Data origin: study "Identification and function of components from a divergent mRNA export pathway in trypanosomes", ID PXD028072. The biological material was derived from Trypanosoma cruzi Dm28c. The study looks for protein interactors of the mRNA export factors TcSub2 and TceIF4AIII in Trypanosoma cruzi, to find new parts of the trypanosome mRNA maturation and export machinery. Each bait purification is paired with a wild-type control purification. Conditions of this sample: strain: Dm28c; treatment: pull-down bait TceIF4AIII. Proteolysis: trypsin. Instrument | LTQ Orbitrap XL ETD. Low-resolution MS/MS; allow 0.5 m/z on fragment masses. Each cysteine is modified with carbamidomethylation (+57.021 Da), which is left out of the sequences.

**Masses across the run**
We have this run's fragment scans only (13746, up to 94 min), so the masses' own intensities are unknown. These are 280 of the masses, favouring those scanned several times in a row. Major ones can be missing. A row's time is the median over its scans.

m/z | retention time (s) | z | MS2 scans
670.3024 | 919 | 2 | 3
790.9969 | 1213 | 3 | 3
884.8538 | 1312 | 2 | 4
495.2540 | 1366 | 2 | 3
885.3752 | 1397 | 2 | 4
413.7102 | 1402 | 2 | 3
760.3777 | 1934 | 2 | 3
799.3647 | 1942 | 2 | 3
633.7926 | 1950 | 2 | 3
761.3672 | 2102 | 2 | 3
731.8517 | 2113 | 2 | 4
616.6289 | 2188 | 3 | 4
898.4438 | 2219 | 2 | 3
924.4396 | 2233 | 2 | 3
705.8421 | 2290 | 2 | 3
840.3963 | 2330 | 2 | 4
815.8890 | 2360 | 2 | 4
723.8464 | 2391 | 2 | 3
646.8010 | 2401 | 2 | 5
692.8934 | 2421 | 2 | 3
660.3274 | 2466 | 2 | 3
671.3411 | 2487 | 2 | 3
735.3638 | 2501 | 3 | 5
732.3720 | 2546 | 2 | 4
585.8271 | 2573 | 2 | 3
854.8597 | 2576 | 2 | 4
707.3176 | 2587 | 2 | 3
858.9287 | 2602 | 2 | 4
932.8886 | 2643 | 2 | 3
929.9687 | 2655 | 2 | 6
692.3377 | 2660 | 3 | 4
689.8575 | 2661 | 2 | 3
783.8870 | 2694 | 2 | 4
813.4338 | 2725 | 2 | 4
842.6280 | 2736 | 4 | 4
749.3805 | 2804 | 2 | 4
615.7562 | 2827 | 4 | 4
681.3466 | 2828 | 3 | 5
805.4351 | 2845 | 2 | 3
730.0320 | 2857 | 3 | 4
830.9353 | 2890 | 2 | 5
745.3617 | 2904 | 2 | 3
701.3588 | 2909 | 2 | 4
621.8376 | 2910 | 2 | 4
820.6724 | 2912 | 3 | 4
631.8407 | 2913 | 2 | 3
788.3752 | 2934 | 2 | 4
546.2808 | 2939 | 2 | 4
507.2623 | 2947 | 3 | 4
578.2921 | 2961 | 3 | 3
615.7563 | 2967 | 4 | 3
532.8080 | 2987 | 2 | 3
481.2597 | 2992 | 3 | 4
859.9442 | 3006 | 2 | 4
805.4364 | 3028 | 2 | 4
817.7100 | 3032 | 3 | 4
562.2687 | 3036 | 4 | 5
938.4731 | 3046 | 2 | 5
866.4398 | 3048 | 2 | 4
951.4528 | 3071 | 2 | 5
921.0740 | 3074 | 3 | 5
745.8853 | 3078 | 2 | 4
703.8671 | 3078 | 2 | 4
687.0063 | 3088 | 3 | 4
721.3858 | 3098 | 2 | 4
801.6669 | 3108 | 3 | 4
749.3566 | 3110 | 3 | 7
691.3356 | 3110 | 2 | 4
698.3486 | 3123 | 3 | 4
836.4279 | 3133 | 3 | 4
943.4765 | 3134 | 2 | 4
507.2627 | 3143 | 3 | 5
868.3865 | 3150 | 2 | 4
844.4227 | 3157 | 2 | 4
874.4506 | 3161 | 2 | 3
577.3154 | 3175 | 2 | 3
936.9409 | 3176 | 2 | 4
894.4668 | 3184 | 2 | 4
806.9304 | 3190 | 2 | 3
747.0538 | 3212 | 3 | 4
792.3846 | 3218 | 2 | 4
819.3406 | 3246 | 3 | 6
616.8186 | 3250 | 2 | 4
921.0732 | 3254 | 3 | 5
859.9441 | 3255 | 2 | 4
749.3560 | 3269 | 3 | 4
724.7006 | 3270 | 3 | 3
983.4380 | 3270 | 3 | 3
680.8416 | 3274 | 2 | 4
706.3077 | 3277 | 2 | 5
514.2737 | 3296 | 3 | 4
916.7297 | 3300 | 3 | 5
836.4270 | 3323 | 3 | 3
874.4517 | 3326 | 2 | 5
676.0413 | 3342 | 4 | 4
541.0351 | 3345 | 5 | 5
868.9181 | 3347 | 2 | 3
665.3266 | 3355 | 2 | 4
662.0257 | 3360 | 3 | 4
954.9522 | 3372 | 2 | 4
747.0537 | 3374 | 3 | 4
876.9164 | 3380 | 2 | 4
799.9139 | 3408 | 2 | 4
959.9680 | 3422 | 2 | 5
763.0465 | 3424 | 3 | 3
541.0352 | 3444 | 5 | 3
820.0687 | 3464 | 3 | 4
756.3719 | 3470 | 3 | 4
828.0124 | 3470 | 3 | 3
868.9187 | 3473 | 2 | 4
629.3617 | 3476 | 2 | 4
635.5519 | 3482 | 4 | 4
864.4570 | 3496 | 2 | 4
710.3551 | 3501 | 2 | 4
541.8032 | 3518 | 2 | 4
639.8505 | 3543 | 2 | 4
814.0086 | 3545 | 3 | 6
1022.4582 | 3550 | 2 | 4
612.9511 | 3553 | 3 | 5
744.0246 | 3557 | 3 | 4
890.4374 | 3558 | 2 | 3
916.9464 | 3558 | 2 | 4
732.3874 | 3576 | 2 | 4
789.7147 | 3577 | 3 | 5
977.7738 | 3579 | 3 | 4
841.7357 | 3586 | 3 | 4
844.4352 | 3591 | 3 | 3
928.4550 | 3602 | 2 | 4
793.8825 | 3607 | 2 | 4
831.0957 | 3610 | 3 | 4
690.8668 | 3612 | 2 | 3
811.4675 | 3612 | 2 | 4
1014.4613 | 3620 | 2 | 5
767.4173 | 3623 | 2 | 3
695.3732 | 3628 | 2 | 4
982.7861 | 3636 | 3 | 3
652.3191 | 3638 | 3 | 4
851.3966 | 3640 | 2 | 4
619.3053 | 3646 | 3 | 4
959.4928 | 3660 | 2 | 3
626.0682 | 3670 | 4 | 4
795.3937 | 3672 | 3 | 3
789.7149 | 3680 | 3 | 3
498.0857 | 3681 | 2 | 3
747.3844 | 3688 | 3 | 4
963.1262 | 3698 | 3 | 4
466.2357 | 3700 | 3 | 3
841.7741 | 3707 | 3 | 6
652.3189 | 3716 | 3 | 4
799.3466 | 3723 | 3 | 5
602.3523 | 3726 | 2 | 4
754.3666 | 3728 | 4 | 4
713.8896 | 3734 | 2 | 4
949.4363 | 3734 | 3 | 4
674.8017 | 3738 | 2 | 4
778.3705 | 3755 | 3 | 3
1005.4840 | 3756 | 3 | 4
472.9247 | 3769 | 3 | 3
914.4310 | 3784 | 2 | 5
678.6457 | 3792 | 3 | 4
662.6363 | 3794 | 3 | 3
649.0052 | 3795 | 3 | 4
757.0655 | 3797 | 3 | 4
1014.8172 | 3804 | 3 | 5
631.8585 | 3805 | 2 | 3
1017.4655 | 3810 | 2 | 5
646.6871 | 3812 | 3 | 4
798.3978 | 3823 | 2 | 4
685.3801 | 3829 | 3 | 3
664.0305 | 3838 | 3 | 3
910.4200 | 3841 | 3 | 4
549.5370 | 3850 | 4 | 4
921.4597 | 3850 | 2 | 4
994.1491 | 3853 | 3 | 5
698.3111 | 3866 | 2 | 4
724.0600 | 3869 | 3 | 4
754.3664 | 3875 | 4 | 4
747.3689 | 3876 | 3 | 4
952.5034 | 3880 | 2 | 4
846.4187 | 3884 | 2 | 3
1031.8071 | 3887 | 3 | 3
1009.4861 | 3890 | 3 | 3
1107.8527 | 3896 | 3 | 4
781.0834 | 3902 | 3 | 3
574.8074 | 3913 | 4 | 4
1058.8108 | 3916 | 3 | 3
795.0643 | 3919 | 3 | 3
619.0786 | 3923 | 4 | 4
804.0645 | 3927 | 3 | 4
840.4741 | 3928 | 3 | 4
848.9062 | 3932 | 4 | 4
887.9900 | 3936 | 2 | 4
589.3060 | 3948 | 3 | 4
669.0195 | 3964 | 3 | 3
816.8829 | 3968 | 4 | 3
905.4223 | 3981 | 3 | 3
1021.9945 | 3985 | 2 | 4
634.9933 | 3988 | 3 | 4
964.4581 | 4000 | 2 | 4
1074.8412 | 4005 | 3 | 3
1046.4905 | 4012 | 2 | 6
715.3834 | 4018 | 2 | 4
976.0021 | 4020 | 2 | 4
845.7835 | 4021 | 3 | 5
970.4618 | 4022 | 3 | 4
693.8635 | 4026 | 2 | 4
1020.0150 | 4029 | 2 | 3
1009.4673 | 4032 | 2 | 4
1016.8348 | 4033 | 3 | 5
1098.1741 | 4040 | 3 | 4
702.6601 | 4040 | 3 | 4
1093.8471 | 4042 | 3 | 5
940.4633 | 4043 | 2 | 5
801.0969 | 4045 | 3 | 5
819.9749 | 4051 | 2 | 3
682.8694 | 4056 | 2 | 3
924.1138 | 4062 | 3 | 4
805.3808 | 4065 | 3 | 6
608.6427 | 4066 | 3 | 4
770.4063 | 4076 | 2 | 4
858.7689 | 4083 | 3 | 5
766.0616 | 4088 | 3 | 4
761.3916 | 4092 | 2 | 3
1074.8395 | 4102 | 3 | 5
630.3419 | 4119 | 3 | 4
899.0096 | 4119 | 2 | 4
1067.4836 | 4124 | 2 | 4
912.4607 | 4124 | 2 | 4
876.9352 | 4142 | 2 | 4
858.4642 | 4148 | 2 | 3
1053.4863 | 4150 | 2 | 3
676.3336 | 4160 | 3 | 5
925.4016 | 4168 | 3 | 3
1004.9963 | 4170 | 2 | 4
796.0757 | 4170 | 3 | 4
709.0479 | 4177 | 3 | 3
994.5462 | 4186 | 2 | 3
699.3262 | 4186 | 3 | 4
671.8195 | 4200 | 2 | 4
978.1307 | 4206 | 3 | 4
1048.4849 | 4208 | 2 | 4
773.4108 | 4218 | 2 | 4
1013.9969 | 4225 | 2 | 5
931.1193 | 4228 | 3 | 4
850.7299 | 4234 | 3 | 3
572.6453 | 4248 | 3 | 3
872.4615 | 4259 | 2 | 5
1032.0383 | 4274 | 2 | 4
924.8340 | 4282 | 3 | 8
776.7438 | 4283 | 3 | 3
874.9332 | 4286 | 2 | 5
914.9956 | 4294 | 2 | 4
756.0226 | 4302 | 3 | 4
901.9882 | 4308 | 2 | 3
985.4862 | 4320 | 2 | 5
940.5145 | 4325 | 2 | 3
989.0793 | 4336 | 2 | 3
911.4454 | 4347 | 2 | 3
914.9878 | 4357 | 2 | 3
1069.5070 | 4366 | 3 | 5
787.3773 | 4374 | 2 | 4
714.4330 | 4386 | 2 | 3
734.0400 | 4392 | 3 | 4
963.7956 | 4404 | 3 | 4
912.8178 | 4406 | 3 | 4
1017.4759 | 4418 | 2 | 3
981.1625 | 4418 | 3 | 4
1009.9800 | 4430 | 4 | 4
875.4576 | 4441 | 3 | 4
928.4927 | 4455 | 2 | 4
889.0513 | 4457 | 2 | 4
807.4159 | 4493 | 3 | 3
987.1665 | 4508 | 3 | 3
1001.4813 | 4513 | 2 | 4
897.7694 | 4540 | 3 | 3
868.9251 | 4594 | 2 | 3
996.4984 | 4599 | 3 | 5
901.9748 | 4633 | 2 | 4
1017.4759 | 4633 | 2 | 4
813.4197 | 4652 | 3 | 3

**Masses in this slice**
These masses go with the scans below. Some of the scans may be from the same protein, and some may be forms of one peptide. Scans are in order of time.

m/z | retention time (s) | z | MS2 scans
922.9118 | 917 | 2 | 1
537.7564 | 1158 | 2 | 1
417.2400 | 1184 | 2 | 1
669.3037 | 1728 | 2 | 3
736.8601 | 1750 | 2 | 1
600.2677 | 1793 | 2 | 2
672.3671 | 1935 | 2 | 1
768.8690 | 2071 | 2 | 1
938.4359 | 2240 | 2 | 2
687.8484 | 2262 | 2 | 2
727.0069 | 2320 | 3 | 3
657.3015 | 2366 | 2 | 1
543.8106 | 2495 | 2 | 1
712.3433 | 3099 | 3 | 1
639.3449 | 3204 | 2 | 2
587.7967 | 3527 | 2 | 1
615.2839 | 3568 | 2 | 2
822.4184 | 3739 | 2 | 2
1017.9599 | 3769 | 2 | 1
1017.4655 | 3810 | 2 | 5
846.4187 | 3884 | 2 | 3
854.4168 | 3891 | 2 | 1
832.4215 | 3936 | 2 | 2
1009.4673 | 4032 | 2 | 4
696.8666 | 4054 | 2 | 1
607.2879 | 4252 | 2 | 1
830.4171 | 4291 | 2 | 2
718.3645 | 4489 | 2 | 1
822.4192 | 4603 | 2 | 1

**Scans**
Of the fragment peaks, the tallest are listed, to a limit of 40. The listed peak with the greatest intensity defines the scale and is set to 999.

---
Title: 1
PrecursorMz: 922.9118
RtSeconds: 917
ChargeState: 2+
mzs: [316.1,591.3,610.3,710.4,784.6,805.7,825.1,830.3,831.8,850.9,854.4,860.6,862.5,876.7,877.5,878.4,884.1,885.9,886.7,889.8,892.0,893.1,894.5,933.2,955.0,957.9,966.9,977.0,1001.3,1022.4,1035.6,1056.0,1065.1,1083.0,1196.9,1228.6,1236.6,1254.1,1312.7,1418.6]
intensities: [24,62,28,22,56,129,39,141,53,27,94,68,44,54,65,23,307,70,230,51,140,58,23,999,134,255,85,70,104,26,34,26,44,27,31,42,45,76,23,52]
Annotated peaks: none made
Call: not identified

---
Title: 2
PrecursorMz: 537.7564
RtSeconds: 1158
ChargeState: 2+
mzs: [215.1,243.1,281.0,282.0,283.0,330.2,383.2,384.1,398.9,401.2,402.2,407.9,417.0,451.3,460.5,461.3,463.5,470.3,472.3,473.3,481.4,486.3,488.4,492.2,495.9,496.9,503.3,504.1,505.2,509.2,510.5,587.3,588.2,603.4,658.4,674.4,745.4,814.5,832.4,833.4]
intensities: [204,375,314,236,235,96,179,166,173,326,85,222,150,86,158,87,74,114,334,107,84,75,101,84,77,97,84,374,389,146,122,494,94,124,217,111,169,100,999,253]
Annotated peaks: 832.4 (y8), 587.3 (y5), 243.1 (b2), 472.3 (y4), 401.2 (y3), 833.4 (y8 13C), 658.4 (y6), 215.1 (a2), 745.4 (y7), 603.4 (b6), 470.3 (b5-H2O), 674.4 (b7), 473.3 (y4 13C), 488.4 (b5), 330.2 (b3), 588.2 (y5 13C), 402.2 (y3 13C), 481.4 (y9++)
Call: LESSADAPER
How sure: confident, 99%
Protein: Putative NUP-1 protein (C4B63_9g272, A0A2V2VSZ9)

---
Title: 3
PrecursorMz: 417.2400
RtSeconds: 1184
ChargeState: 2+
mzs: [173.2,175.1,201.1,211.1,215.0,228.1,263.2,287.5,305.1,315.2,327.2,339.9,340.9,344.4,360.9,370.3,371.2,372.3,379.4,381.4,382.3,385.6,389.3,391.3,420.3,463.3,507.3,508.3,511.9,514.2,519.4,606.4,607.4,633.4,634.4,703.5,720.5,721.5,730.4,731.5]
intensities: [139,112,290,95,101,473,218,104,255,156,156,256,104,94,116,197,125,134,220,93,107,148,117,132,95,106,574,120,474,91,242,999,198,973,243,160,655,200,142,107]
Annotated peaks: 633.4 (y6), 720.5 (y7), 201.1 (b2), 305.1 (y3), 634.4 (y6 13C), 519.4 (y5), 721.5 (y7 13C), 315.2 (b3), 173.2 (a2), 360.9 (y7++)
Call: LSNITSAK
How sure: fairly confident, 90%
Protein: T-complex protein 1 subunit delta (TCDM_09015, V5AR01)

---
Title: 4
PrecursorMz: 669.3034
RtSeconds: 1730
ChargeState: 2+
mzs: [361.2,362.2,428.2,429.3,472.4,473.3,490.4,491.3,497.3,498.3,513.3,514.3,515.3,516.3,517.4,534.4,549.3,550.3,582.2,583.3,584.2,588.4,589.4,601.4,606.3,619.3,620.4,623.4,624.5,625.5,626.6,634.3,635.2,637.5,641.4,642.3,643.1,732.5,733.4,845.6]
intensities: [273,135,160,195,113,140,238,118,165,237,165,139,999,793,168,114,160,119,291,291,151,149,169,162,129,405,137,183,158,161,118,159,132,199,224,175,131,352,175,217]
Annotated peaks: 619.3 (y5), 732.5 (y6), 361.2 (y3), 490.4 (y4), 845.6 (y7), 733.4 (y6 13C), 589.4 (b6-NH3), 473.3 (y4-NH3), 620.4 (y5 13C), 606.3 (b6), 472.4 (y4-H2O)
Call: GSNSM[+15.9949]ILEEGER
How sure: fairly confident, 90%
Protein: T-complex protein 1 subunit delta (TCDM_09015, V5AR01)

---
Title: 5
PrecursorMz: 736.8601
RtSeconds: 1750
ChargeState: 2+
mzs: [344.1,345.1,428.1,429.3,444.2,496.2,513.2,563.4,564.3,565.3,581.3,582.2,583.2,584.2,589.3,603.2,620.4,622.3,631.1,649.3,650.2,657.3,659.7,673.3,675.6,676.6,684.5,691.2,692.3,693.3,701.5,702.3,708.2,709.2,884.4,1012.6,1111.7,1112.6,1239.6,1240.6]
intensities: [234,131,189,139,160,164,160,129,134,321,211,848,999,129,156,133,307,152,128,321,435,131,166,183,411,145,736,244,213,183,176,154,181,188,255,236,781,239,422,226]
Annotated peaks: 1111.7 (b9), 684.5 (b11++), 1239.6 (b10), 620.4 (b10++), 884.4 (b7), 1112.6 (b9 13C), 1012.6 (b8), 344.1 (y3-H2O), 1240.6 (b10 13C), 444.2 (y4-NH3), 589.3 (y5), 657.3 (b5)
Call: IENYHVQQVQQS
How sure: confident, 99%
Protein: Sperm-associated antigen 6 (TCDM_09750, V5D560)

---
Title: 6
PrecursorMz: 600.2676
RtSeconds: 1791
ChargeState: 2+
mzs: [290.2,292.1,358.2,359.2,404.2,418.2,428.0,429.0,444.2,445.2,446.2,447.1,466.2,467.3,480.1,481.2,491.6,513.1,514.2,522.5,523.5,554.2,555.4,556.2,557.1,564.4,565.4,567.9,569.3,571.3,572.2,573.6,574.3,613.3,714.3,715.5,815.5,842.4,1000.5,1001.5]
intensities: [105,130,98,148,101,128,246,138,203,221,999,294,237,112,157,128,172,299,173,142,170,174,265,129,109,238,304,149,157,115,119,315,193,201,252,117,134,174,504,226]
Annotated peaks: 1000.5 (y8), 714.3 (y5), 466.2 (y3), 1001.5 (y8 13C), 613.3 (y4), 842.4 (y6), 569.3 (b6-H2O), 715.5 (y5 13C), 358.2 (b4)
Call: AQGTQTFCMR
How sure: confident, 99%
Protein: T-complex protein 1 subunit delta (TCDM_09015, V5AR01)

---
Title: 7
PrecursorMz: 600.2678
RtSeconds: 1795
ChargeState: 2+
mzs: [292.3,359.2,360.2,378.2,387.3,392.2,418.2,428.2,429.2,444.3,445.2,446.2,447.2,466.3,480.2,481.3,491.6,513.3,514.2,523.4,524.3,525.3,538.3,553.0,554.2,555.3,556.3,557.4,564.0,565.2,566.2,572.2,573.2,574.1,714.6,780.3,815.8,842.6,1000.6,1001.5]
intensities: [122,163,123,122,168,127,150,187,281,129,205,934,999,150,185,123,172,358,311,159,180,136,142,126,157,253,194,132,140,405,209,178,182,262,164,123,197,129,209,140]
Same precursor as scan 6 and at about the same time. Shared peaks include that scan's y3, y5, y6 and y8.
Annotated peaks: 565.2 (y9++), 1000.6 (y8), 714.6 (y5), 466.3 (y3), 1001.5 (y8 13C), 842.6 (y6)
Call: AQGTQTFCMR
How sure: fairly confident, 90%
Protein: T-complex protein 1 subunit delta (TCDM_09015, V5AR01)

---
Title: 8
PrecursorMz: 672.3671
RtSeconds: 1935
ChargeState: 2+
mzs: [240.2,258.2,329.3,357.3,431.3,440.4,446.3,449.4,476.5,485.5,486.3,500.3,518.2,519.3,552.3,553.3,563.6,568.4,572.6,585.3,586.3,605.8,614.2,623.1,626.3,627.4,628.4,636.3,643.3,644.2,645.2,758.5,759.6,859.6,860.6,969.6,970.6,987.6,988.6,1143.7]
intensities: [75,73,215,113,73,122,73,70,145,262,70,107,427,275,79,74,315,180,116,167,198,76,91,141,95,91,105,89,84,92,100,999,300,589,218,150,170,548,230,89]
Annotated peaks: 758.5 (y7), 859.6 (y8), 987.6 (y9), 563.6 (y11-H2O++), 759.6 (y7 13C), 485.5 (b5 or y9-H2O++), 988.6 (y9 13C), 860.6 (y8 13C), 329.3 (a4), 586.3 (b6), 568.4 (b6-H2O), 970.6 (y9-NH3), 969.6 (y9-H2O), 623.1 (y12++), 572.6 (y11++), 357.3 (b4), 1143.7 (y11), 240.2 (b3-H2O), 258.2 (b3), 446.3 (y4)
Call: VTGVQTPTNTIGR
How sure: confident, 99%
Protein: T-complex protein 1 subunit delta (TCDM_09015, V5AR01)

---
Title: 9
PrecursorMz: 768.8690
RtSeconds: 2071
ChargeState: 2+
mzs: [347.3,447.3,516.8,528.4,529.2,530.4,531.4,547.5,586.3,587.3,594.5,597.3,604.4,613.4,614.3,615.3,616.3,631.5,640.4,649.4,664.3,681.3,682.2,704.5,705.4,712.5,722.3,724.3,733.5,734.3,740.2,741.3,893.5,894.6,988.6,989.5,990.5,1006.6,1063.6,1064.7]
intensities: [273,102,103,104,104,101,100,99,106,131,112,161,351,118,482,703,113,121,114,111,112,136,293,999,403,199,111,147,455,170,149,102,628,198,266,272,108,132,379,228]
Annotated peaks: 893.5 (y8), 733.5 (y7), 1063.6 (y10), 604.4 (y6), 347.3 (y3), 989.5 (y9-NH3), 1064.7 (y10 13C), 712.5 (y14++), 894.6 (y8 13C), 734.3 (y7 13C), 1006.6 (y9), 640.4 (y12++), 990.5 (y9-NH3 13C), 447.3 (y8++), 531.4 (b6)
Call: IGSSEGLCESAVATR
How sure: confident, 99%
Protein: Putative NUP-1 protein (C4B63_9g272, A0A2V2VSZ9)

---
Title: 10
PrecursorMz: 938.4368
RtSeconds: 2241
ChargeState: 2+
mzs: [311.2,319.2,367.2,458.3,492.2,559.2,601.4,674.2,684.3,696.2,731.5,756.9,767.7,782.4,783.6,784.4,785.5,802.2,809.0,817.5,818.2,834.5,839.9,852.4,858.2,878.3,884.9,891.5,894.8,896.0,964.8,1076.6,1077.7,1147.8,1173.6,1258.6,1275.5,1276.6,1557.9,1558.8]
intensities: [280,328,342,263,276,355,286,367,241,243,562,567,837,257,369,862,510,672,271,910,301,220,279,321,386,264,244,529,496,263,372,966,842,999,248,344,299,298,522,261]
Annotated peaks: 1147.8 (y11), 1076.6 (y10), 817.5 (y15++), 731.5 (y7), 891.5 (y8), 1557.9 (b14), 674.2 (y6), 319.2 (y3), 1275.5 (y12), 1276.6 (y12 13C), 601.4 (b5), 1558.8 (b14 13C), 782.4 (b7-H2O)
Call: EIVCVQAGQCGNQIGS[+27.9949]K
How sure: fairly confident, 85%
Protein: Tubulin beta chain (P08562)

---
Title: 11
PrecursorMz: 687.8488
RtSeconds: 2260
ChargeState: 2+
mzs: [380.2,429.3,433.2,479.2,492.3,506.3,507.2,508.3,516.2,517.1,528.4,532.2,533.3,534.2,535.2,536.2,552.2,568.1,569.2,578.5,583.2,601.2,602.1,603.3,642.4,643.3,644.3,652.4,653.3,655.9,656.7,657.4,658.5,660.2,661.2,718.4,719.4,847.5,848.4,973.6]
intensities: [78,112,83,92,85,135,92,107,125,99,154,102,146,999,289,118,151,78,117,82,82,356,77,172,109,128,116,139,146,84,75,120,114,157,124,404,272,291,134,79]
Annotated peaks: 718.4 (y7), 847.5 (y8), 528.4 (b5), 533.3 (y5-NH3), 652.4 (y12++), 848.4 (y8 13C), 657.4 (b6), 429.3 (b4)
Call: AVEEVEPAFGQAK
How sure: leaning, 70%
Protein: Vesicle-fusing ATPase (TCDM_00969, V5DS04), if the peptide is right

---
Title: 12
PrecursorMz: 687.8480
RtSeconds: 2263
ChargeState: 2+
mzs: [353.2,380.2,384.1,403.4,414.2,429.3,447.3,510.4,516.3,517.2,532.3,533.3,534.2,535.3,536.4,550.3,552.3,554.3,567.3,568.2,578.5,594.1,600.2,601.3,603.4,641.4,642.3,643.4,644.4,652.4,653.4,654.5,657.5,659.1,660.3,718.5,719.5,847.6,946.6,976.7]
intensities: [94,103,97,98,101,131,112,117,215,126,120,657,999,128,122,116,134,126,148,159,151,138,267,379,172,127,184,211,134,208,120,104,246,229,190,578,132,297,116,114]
Annotated peaks: 533.3 (y5-NH3), 718.5 (y7), 847.6 (y8), 657.5 (b6), 652.4 (y12++), 719.5 (y7 13C), 429.3 (b4), 532.3 (y5-H2O), 510.4 (b5-H2O), 550.3 (y5), 946.6 (y9), 403.4 (y4)
Call: AVEEVEPAFGQAK
How sure: fairly confident, 90%
Protein: Vesicle-fusing ATPase (TCDM_00969, V5DS04)

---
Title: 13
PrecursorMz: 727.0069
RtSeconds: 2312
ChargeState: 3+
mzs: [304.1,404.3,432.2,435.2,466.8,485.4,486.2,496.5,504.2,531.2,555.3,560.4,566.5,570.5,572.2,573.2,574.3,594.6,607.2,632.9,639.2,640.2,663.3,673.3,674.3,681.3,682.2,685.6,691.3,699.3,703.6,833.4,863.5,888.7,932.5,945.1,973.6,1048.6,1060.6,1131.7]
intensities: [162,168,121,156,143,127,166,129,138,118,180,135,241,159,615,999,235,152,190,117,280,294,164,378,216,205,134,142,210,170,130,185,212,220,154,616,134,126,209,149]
Annotated peaks: 945.1 (b16++), 673.3 (b5), 566.5 (b9++), 888.7 (b15++), 674.3 (b5 13C), 863.5 (y8), 1060.6 (b8), 833.4 (b6), 404.3 (y4), 304.1 (a2), 932.5 (b7), 1131.7 (b9), 466.8 (b7++), 560.4 (y11++), 973.6 (b17++), 496.5 (y9++), 1048.6 (y10), 432.2 (y8++)
Call: [+27.9949]-M[+15.9949]REIVCVQAGQCGNQIGSK
How sure: leaning, 80%
Protein: Tubulin beta chain (P08562), if the peptide is right

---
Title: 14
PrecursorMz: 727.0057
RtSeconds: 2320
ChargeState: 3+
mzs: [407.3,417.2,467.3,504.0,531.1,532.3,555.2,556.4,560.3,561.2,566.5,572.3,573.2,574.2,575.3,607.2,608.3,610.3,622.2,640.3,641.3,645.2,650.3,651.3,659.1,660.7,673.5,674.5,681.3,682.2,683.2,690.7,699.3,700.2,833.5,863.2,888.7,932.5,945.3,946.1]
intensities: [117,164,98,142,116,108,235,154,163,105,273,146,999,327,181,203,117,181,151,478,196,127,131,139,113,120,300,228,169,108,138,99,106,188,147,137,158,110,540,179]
Annotated peaks: 945.3 (b16++), 673.5 (b5), 566.5 (b9++), 560.3 (y11++), 888.7 (b15++), 833.5 (b6), 531.1 (b8++), 659.1 (b11++), 932.5 (b7)
Call: [+27.9949]-M[+15.9949]REIVCVQAGQCGNQIGSK
How sure: fairly confident, 85%
Protein: Tubulin beta chain (P08562)

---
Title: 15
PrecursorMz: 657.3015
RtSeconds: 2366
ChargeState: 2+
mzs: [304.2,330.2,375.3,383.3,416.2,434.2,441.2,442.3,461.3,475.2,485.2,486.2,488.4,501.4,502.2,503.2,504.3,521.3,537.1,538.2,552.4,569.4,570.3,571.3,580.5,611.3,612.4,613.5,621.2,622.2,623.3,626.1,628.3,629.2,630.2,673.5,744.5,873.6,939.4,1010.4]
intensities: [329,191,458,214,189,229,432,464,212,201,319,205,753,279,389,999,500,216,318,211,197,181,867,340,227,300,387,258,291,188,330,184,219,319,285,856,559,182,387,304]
Annotated peaks: 570.3 (b5), 673.5 (y6), 488.4 (y4), 744.5 (y7), 375.3 (y3), 441.2 (b4), 939.4 (b9), 571.3 (b5 13C), 623.3 (b6-H2O), 304.2 (y2), 1010.4 (b10), 552.4 (b5-H2O), 873.6 (y8)
Call: [-17.0265]-QAEEEAGQLAER
How sure: confident, 99%
Protein: Putative NUP-1 protein (C4B63_9g272, A0A2V2VSZ9)

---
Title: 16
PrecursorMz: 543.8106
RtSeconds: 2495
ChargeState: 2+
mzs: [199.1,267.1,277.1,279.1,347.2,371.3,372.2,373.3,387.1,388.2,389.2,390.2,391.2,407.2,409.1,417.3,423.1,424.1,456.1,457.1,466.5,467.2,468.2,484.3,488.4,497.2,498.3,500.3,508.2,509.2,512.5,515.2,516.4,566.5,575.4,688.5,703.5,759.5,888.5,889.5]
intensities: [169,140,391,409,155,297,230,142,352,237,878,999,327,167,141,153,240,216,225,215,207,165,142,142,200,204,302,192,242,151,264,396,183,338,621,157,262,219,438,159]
Annotated peaks: 575.4 (y5), 888.5 (y8), 371.3 (a4), 512.5 (b5), 759.5 (y7), 488.4 (y4), 199.1 (b2), 889.5 (y8 13C), 688.5 (y6), 417.3 (y3)
Call: VVEALSAELR
How sure: confident, 99%
Protein: Putative NUP-1 protein (C4B63_9g272, A0A2V2VSZ9)

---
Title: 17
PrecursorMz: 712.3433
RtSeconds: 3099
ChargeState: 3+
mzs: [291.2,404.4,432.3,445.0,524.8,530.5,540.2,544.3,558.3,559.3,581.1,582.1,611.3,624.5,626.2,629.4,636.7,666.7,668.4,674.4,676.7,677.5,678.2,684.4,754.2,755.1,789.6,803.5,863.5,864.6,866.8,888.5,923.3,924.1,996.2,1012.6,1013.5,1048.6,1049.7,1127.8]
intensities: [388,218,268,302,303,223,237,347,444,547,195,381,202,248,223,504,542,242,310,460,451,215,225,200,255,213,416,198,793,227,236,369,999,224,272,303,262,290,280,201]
Compared with scan 14, the neutral mass is about 43.99 Da lighter. Shifted by that mass, divided by the ion's charge: scan 14's b5 to 629.4, b6 to 789.6, b7 to 888.5, b9++ to 544.3, b11++ to 636.7.
Annotated peaks: 923.3 (b16++), 863.5 (y8), 636.7 (b11++), 629.4 (b5), 789.6 (b6), 291.2 (y3), 888.5 (b7), 544.3 (b9++), 524.8 (y10++), 445.0 (b7++), 1048.6 (y10), 432.3 (y8++), 754.2 (y14++), 624.5 (y12++), 866.8 (b15++), 864.6 (y8 13C), 530.5 (b4), 404.4 (y4), 611.3 (b5-H2O), 803.5 (y15++)
Call: MREIVCVQAGQCGNQIGSK
How sure: confident, 99%
Protein: Tubulin beta chain (P08562)

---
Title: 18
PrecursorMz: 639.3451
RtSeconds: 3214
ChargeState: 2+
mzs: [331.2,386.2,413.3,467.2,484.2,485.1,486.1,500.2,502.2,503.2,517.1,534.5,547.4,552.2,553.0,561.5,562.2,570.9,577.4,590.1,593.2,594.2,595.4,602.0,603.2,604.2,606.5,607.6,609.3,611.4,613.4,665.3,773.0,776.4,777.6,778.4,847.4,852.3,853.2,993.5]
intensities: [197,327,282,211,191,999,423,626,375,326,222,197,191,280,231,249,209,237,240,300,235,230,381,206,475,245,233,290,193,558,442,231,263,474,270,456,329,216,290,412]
Annotated peaks: none made
Call: unknown

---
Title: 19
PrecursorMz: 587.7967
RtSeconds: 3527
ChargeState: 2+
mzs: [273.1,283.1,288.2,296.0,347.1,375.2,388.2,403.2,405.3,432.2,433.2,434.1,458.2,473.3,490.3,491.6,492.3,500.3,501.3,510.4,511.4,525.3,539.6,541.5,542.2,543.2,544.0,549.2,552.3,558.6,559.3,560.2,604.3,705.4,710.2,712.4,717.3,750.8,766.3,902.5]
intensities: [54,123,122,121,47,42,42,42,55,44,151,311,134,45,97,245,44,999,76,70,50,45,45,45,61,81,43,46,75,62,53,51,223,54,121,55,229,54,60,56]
Annotated peaks: 500.3 (y9++), 717.3 (y6), 604.3 (y5), 458.2 (b4), 288.2 (y2), 490.3 (y4), 902.5 (y8), 273.1 (b2), 473.3 (y4-NH3), 403.2 (y3)
Call: [+27.9949]-FPGQLNSDLR
How sure: fairly confident, 90%
Protein: Tubulin beta chain (P08562)

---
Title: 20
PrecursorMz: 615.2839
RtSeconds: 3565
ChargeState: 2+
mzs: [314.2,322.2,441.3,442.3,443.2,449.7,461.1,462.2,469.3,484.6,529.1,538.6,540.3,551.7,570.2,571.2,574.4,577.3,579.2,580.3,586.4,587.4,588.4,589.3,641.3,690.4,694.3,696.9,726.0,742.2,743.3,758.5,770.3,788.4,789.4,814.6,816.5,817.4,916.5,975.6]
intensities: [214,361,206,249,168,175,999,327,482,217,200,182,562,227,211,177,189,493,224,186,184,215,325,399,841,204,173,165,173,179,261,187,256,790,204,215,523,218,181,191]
Annotated peaks: 641.3 (y5), 788.4 (y6), 540.3 (y4), 469.3 (y3), 589.3 (b5), 322.2 (y2), 743.3 (b7-H2O), 442.3 (b4), 551.7 (y9++), 314.2 (b3), 690.4 (b6), 789.4 (y6 13C), 916.5 (y7)
Call: [+27.9949]-VGEQFTAM[+15.9949]FR
How sure: fairly confident, 90%
Protein: Tubulin beta chain (P08562)

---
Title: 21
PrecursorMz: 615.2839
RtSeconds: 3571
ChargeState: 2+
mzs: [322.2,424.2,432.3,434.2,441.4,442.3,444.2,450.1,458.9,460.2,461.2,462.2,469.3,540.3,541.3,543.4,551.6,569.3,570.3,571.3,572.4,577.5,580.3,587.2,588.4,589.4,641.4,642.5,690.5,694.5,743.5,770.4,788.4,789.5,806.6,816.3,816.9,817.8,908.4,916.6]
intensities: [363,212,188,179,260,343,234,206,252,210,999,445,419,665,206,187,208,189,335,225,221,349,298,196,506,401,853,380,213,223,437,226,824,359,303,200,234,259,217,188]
The same precursor as scan 20 and at about the same time. Recurring here: that scan's b4, b6, y2, y3, y4, y5, y6 and y7.
Annotated peaks: 641.4 (y5), 788.4 (y6), 540.3 (y4), 469.3 (y3), 642.5 (y5 13C), 322.2 (y2), 789.5 (y6 13C), 442.3 (b4), 458.9 (y7++), 770.4 (y6-H2O), 908.4 (b8), 690.5 (b6), 424.2 (b4-H2O), 541.3 (y4 13C), 916.6 (y7)
Call: [+27.9949]-VGEQFTAM[+15.9949]FR
How sure: fairly confident, 85%
Protein: Tubulin beta chain (P08562)

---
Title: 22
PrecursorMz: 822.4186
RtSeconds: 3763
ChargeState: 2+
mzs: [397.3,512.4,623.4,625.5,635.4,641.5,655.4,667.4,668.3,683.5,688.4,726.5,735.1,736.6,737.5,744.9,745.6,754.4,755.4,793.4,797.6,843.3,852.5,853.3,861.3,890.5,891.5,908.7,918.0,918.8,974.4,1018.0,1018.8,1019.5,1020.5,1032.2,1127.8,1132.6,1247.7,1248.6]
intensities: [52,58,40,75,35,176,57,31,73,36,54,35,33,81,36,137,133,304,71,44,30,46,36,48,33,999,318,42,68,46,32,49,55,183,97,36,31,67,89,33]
Annotated peaks: 890.5 (y8), 891.5 (y8 13C), 754.4 (b7), 1019.5 (y9), 1020.5 (y9 13C), 1247.7 (y11), 736.6 (b7-H2O or y6), 625.5 (b6), 755.4 (b7 13C), 1132.6 (y10), 512.4 (b5), 793.4 (y7), 908.7 (b9), 635.4 (y5), 726.5 (a7), 1248.6 (y11 13C)
Call: AVLIDLEPGTMDS[+27.9949]VR
How sure: leaning, 65%
Lower-ranked matches: AVLIDLEPGT[+27.9949]MDSVR [doubtful, 20%]
Protein: Tubulin beta chain (P08562)

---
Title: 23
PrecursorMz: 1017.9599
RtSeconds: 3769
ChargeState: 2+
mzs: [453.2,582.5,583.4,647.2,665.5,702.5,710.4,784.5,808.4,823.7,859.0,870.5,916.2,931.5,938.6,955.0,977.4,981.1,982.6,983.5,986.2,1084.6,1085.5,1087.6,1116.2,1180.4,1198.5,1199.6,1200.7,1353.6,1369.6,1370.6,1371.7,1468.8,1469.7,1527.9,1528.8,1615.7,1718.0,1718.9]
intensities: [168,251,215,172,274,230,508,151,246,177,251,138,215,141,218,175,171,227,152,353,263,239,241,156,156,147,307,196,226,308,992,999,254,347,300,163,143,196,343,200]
Annotated peaks: 1370.6 (y11), 710.4 (y5), 983.5 (y7), 1718.0 (y14), 1353.6 (y11-NH3), 1198.5 (y9), 1469.7 (y12), 665.5 (b6), 1371.7 (y11 13C), 582.5 (y4), 1084.6 (y8), 1718.9 (y14 13C), 1199.6 (y9 13C), 823.7 (y6), 453.2 (y3)
Call: M[+15.9949]AVTFVGN[+0.9840]NTCIQEMFR
How sure: tentative, 55%
Lower-ranked matches: M[+15.9949]AVTFVGNN[+0.9840]TCIQEMFR [doubtful, 25%]; M[+15.9949]AVTFVGNNTCIQEMFR as its M+1 isotope [doubtful, 15%]
Protein: Tubulin beta chain (P08562)

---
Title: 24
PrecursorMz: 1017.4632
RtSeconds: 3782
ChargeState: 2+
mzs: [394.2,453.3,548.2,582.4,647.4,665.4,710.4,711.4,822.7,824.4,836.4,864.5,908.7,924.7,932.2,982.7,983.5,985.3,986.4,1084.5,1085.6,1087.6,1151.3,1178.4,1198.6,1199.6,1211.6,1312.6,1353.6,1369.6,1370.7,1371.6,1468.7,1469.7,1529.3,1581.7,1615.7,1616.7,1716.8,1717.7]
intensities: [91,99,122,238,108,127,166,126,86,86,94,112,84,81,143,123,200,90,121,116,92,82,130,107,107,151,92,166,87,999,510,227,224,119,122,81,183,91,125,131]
Annotated peaks: 1369.6 (y11), 1370.7 (y11 13C), 582.4 (y4), 1468.7 (y12), 983.5 (y7), 1615.7 (y13), 1312.6 (y10), 710.4 (y5), 1717.7 (y14 13C), 665.4 (b6), 1716.8 (y14), 548.2 (b5-H2O), 1469.7 (y12 13C), 1084.5 (y8), 647.4 (b6-H2O), 1198.6 (y9), 453.3 (y3), 836.4 (b8), 1085.6 (y8 13C), 1211.6 (b11), 1616.7 (y13 13C), 908.7 (y15++), 1581.7 (b14)
Call: M[+15.9949]AVTFVGNNTCIQEMFR
How sure: confident, 99%
Protein: Tubulin beta chain (P08562)

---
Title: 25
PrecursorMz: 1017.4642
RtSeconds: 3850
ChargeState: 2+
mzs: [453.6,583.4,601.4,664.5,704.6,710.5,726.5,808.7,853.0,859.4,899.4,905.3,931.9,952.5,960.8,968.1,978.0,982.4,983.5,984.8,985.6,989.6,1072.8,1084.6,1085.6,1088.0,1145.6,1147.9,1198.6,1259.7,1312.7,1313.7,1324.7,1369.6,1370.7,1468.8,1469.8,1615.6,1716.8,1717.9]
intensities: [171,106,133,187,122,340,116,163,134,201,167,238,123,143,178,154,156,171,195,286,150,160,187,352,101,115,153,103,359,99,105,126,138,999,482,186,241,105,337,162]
The same precursor as scan 24. Recurring here: scan 24's y5, y7, y8, y9, y10, y11, y12 and y14.
Annotated peaks: 1369.6 (y11), 1370.7 (y11 13C), 1198.6 (y9), 1084.6 (y8), 710.5 (y5), 1716.8 (y14), 983.5 (y7), 1468.8 (y12), 808.7 (y13++), 1717.9 (y14 13C), 1324.7 (b12), 1312.7 (y10), 1085.6 (y8 13C)
Call: M[+15.9949]AVTFVGNNTCIQEMFR
How sure: confident, 99%
Protein: Tubulin beta chain (P08562)

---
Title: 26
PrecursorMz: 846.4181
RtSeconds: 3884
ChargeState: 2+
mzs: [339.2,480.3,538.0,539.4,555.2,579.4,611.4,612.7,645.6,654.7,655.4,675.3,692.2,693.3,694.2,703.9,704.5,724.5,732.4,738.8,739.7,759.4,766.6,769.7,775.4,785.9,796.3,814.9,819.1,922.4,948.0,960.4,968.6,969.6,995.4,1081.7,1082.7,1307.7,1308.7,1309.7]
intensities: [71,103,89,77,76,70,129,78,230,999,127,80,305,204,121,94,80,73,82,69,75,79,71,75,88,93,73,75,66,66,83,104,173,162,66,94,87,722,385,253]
Annotated peaks: 654.7 (y11++), 1307.7 (y11), 1308.7 (y11 13C), 645.6 (y11-H2O++), 968.6 (y8), 611.4 (y5 or b6), 480.3 (y4), 703.9 (y12++), 1081.7 (y9 or b10), 724.5 (b7)
Call: [+27.9949]-GLSVPELTQQMFDAK
How sure: tentative, 55%
Lower-ranked matches: GLS[+27.9949]VPELTQQMFDAK [doubtful, 30%]
Protein: a variant or close relative of Tubulin beta chain (P08562)

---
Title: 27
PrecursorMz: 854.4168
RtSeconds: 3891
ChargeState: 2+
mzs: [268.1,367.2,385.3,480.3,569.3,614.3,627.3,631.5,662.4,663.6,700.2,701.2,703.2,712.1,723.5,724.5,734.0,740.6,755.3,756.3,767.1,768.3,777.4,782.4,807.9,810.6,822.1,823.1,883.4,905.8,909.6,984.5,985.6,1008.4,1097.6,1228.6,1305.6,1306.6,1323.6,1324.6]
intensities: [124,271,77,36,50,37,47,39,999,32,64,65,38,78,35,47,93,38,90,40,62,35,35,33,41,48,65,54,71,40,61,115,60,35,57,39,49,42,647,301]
Annotated peaks: 662.4 (y11++), 1323.6 (y11), 1324.6 (y11 13C), 367.2 (b4-H2O), 268.1 (b3-H2O), 984.5 (y8), 755.3 (y6 or y13++), 385.3 (b4), 883.4 (y7), 985.6 (y8 13C), 1097.6 (y9), 1305.6 (y11-H2O), 724.5 (b7), 627.3 (y5), 1228.6 (b11), 480.3 (y4)
Call: [+27.9949]-GLSVPELTQQM[+15.9949]FDAK
How sure: tentative, 55%
Lower-ranked matches: GLS[+27.9949]VPELTQQM[+15.9949]FDAK [doubtful, 35%]
Protein: a variant or close relative of Tubulin beta chain (P08562)

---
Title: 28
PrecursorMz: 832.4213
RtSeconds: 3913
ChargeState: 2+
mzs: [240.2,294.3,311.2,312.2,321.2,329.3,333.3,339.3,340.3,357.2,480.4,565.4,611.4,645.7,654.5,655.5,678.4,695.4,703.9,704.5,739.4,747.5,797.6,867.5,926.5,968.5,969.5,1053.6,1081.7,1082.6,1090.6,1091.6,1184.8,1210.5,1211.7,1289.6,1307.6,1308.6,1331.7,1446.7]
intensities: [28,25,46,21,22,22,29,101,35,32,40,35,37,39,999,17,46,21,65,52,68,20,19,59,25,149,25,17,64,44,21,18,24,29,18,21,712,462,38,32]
Annotated peaks: 654.5 (y11++), 1307.6 (y11), 1308.6 (y11 13C), 968.5 (y8), 339.3 (b4-H2O), 739.4 (y6), 703.9 (y12++), 1081.7 (y9), 867.5 (y7), 678.4 (b7-H2O), 1082.6 (y9 13C), 480.4 (y4), 1331.7 (b12), 611.4 (y5), 565.4 (b6-H2O), 1446.7 (b13), 357.2 (b4), 333.3 (y3), 1210.5 (y10), 240.2 (b3-H2O), 969.5 (y8 13C), 1184.8 (b11), 329.3 (a4), 1289.6 (y11-H2O), 797.6 (b8), 1053.6 (b10)
Call: GLSVPELTQQMFDAK
How sure: confident, 99%
Protein: a variant or close relative of Tubulin beta chain (P08562)

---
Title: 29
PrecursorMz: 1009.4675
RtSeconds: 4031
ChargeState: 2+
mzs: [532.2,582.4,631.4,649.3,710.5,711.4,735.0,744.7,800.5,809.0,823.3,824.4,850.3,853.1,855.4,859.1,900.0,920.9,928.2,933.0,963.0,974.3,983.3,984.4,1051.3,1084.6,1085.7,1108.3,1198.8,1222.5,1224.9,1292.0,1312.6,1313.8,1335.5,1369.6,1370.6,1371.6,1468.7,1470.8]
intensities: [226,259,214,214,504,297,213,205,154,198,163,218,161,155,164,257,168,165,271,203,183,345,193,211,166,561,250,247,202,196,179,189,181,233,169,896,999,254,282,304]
Relative to scan 24, the neutral mass is about 15.99 Da lighter. Shared peaks include that scan's y4, y5, y7, y8, y9, y10, y11 and y12. Moved by the same mass: scan 24's b6 to 649.3.
Annotated peaks: 1369.6 (y11), 1084.6 (y8), 710.5 (y5), 711.4 (y5 13C), 1468.7 (y12), 582.4 (y4), 859.1 (y14++), 1085.7 (y8 13C), 532.2 (b5-H2O), 631.4 (b6-H2O), 649.3 (b6), 735.0 (y12++), 1198.8 (y9), 983.3 (y7), 1312.6 (y10), 823.3 (y6)
Call: MAVTFVGNNTCIQEMFR
How sure: confident, 99%
Protein: Tubulin beta chain (P08562)

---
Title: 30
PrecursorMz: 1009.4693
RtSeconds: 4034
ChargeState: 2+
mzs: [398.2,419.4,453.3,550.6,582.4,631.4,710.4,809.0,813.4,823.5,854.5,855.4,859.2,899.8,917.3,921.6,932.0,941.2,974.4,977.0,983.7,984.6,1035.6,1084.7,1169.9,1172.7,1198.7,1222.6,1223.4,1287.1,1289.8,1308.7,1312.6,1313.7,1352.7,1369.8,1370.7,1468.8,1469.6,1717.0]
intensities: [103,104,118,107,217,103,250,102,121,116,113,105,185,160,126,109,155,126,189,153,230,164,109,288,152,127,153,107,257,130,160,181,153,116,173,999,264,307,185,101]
The same precursor as scan 29 and at about the same time. The peaks in common include scan 29's y5, y6, y7, y8, y9, y11, y12 and y14++.
Annotated peaks: 1369.8 (y11), 1468.8 (y12), 1084.7 (y8), 1370.7 (y11 13C), 710.4 (y5), 983.7 (y7), 582.4 (y4), 1469.6 (y12 13C), 859.2 (y14++), 1308.7 (b12), 1352.7 (y11-NH3), 984.6 (y7 13C), 899.8 (y15-H2O++), 1198.7 (y9), 453.3 (y3), 823.5 (y6), 1035.6 (b10), 631.4 (b6-H2O), 1717.0 (y14)
Call: MAVTFVGNNTCIQEMFR
How sure: confident, 99%
Protein: Tubulin beta chain (P08562)

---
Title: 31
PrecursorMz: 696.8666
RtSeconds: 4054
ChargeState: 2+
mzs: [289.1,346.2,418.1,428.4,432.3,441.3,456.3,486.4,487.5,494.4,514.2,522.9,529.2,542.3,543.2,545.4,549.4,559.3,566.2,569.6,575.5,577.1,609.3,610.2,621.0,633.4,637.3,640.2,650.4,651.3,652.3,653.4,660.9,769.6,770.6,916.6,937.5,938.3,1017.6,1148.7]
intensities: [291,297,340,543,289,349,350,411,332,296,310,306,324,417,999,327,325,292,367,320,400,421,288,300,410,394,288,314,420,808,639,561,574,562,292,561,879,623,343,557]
Annotated peaks: 937.5 (b8), 769.6 (y7), 916.6 (y8), 1148.7 (y10), 456.3 (y4), 1017.6 (y9), 770.6 (y7 13C)
Call: IMMTFSIIPS[+27.9949]PK
How sure: fairly confident, 85%
Protein: Tubulin beta chain (P08562)

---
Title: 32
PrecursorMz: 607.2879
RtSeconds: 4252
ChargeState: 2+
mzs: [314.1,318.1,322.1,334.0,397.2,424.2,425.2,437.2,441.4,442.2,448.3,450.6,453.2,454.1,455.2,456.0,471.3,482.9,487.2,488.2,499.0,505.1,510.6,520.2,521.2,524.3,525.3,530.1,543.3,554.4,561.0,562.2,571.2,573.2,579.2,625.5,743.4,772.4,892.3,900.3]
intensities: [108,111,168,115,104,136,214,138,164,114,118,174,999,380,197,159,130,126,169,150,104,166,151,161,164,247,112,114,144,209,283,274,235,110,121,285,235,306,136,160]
Against scan 20, this peptide measures about 15.99 Da lighter. Recurring here: that scan's b3 and y2. Shifted by that mass: that scan's y3 to 453.2, y4 to 524.3, y6 to 772.4, y7 to 900.3.
Annotated peaks: 453.2 (y3), 454.1 (y3 13C), 772.4 (y6), 524.3 (y4), 743.4 (b7-H2O), 571.2 (b5-H2O), 425.2 (b4-NH3), 322.1 (y2), 900.3 (y7), 892.3 (b8), 424.2 (b4-H2O), 525.3 (y4 13C), 314.1 (b3)
Call: [+27.9949]-VGEQFTAMFR
How sure: leaning, 80%
Protein: Tubulin beta chain (P08562), if the peptide is right

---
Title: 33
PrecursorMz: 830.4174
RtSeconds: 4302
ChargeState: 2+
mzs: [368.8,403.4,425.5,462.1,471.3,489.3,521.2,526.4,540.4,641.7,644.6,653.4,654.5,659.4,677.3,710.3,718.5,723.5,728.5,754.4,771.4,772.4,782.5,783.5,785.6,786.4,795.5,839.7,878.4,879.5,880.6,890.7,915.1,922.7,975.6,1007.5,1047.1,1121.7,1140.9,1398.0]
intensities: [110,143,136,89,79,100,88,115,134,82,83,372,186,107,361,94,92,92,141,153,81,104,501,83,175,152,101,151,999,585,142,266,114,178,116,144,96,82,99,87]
Annotated peaks: 878.4 (y8), 782.5 (b7), 653.4 (b6), 654.5 (b6 13C), 1007.5 (y9), 540.4 (b5), 783.5 (b7 13C)
Call: [+27.9949]-AVLIDLEPGTM[+15.9949]DSVR
How sure: tentative, 40%
Protein: Tubulin beta chain (P08562), if the peptide is right

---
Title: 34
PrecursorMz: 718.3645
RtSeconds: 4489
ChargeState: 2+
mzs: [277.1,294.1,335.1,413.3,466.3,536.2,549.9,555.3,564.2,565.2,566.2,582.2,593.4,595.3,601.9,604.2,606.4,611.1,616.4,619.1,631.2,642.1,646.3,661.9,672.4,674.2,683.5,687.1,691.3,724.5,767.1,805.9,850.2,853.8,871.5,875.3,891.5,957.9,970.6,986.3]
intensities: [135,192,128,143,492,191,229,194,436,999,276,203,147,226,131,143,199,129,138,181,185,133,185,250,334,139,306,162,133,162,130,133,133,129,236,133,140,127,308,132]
Annotated peaks: 565.2 (b5), 466.3 (y3 or b4), 970.6 (y7 or b8), 566.2 (b5 13C), 871.5 (y6), 549.9 (y8++), 595.3 (y4), 606.4 (y9++), 724.5 (y5)
Call: [-17.0265]-QIIQVFEEYQR
How sure: confident, 99%
Protein: Sperm-associated antigen 6 (TCDM_09750, V5D560)

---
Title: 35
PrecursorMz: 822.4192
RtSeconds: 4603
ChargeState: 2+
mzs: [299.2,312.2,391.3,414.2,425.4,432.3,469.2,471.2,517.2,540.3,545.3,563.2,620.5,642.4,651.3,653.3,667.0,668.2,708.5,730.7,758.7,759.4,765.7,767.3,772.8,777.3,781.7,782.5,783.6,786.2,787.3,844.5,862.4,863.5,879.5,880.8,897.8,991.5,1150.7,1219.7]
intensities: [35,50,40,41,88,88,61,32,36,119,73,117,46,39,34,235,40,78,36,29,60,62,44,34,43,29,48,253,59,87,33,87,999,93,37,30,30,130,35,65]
Annotated peaks: 862.4 (y8), 782.5 (b7), 653.3 (b6), 991.5 (y9), 540.3 (b5), 863.5 (y8 13C), 425.4 (b4), 844.5 (y8-H2O), 1219.7 (y11), 783.6 (b7 13C), 312.2 (b3), 667.0 (y12++), 879.5 (b8), 708.5 (y6), 1150.7 (b11-H2O)
Call: [+27.9949]-AVLIDLEPGTMDSVR
How sure: fairly confident, 90%
Protein: Tubulin beta chain (P08562)

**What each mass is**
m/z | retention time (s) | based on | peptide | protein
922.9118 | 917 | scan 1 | unknown | -
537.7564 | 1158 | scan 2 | LESSADAPER | Putative NUP-1 protein (A0A2V2VSZ9)
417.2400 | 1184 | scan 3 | LSNITSAK | T-complex protein 1 subunit delta (V5AR01)
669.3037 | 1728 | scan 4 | GSNSM[+15.9949]ILEEGER | T-complex protein 1 subunit delta (V5AR01)
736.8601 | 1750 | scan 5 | IENYHVQQVQQS | Sperm-associated antigen 6 (V5D560)
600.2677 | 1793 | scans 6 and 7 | AQGTQTFCMR | T-complex protein 1 subunit delta (V5AR01)
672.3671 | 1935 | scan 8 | VTGVQTPTNTIGR | T-complex protein 1 subunit delta (V5AR01)
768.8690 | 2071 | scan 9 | IGSSEGLCESAVATR | Putative NUP-1 protein (A0A2V2VSZ9)
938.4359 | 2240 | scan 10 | EIVCVQAGQCGNQIGS[+27.9949]K | Tubulin beta chain (P08562)
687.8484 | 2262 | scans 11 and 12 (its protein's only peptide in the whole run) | AVEEVEPAFGQAK | Vesicle-fusing ATPase (V5DS04) (rests on one peptide)
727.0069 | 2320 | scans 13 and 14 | [+27.9949]-M[+15.9949]REIVCVQAGQCGNQIGSK | Tubulin beta chain (P08562)
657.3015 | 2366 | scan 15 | [-17.0265]-QAEEEAGQLAER | Putative NUP-1 protein (A0A2V2VSZ9)
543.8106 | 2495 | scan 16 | VVEALSAELR | Putative NUP-1 protein (A0A2V2VSZ9)
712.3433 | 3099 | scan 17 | MREIVCVQAGQCGNQIGSK | Tubulin beta chain (P08562)
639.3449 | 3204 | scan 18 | unknown | -
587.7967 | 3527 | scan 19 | [+27.9949]-FPGQLNSDLR | Tubulin beta chain (P08562)
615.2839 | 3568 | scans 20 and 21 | [+27.9949]-VGEQFTAM[+15.9949]FR | Tubulin beta chain (P08562)
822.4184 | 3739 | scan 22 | AVLIDLEPGTMDS[+27.9949]VR (site uncertain) | Tubulin beta chain (P08562)
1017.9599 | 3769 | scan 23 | M[+15.9949]AVTFVGN[+0.9840]NTCIQEMFR (modification uncertain) | Tubulin beta chain (P08562)
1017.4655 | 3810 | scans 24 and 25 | M[+15.9949]AVTFVGNNTCIQEMFR | Tubulin beta chain (P08562)
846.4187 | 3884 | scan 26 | [+27.9949]-GLSVPELTQQMFDAK (site uncertain) | a variant or close relative of Tubulin beta chain (P08562)
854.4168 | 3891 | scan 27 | [+27.9949]-GLSVPELTQQM[+15.9949]FDAK (site uncertain) | a variant or close relative of Tubulin beta chain (P08562)
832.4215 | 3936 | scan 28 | GLSVPELTQQMFDAK | a variant or close relative of Tubulin beta chain (P08562)
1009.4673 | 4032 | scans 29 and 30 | MAVTFVGNNTCIQEMFR | Tubulin beta chain (P08562)
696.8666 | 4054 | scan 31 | IMMTFSIIPS[+27.9949]PK | Tubulin beta chain (P08562)
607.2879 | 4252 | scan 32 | [+27.9949]-VGEQFTAMFR (uncertain) | Tubulin beta chain (P08562), if the peptide is right
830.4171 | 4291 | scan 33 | [+27.9949]-AVLIDLEPGTM[+15.9949]DSVR (only a guess) | Tubulin beta chain (P08562), if the peptide is right
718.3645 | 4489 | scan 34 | [-17.0265]-QIIQVFEEYQR | Sperm-associated antigen 6 (V5D560)
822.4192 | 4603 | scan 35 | [+27.9949]-AVLIDLEPGTMDSVR | Tubulin beta chain (P08562)

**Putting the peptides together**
- Scans 2, 9, 15 and 16: 4 peptides of Putative NUP-1 protein (C4B63_9g272, A0A2V2VSZ9). These scans cover residues 637-656 and 664-690 of its 3180 residues.
- Scans 3, 4, 6, 7 and 8: 4 peptides of T-complex protein 1 subunit delta (TCDM_09015, V5AR01). These scans cover residues 22-29, 363-375, 388-399 and 440-449 of its 537 residues.
- Scans 5 and 34: 2 peptides of Sperm-associated antigen 6 (TCDM_09750, V5D560). These scans cover residues 5-15 and 502-513 of its 513 residues.
- Scans 10, 14, 17, 19, 20, 21, 22, 23, 24, 25, 26, 27, 28, 29, 30, 31 and 35: 8 peptides of Tubulin beta chain (P08562) or of its close relatives. Scans 13, 32 and 33 may belong here too.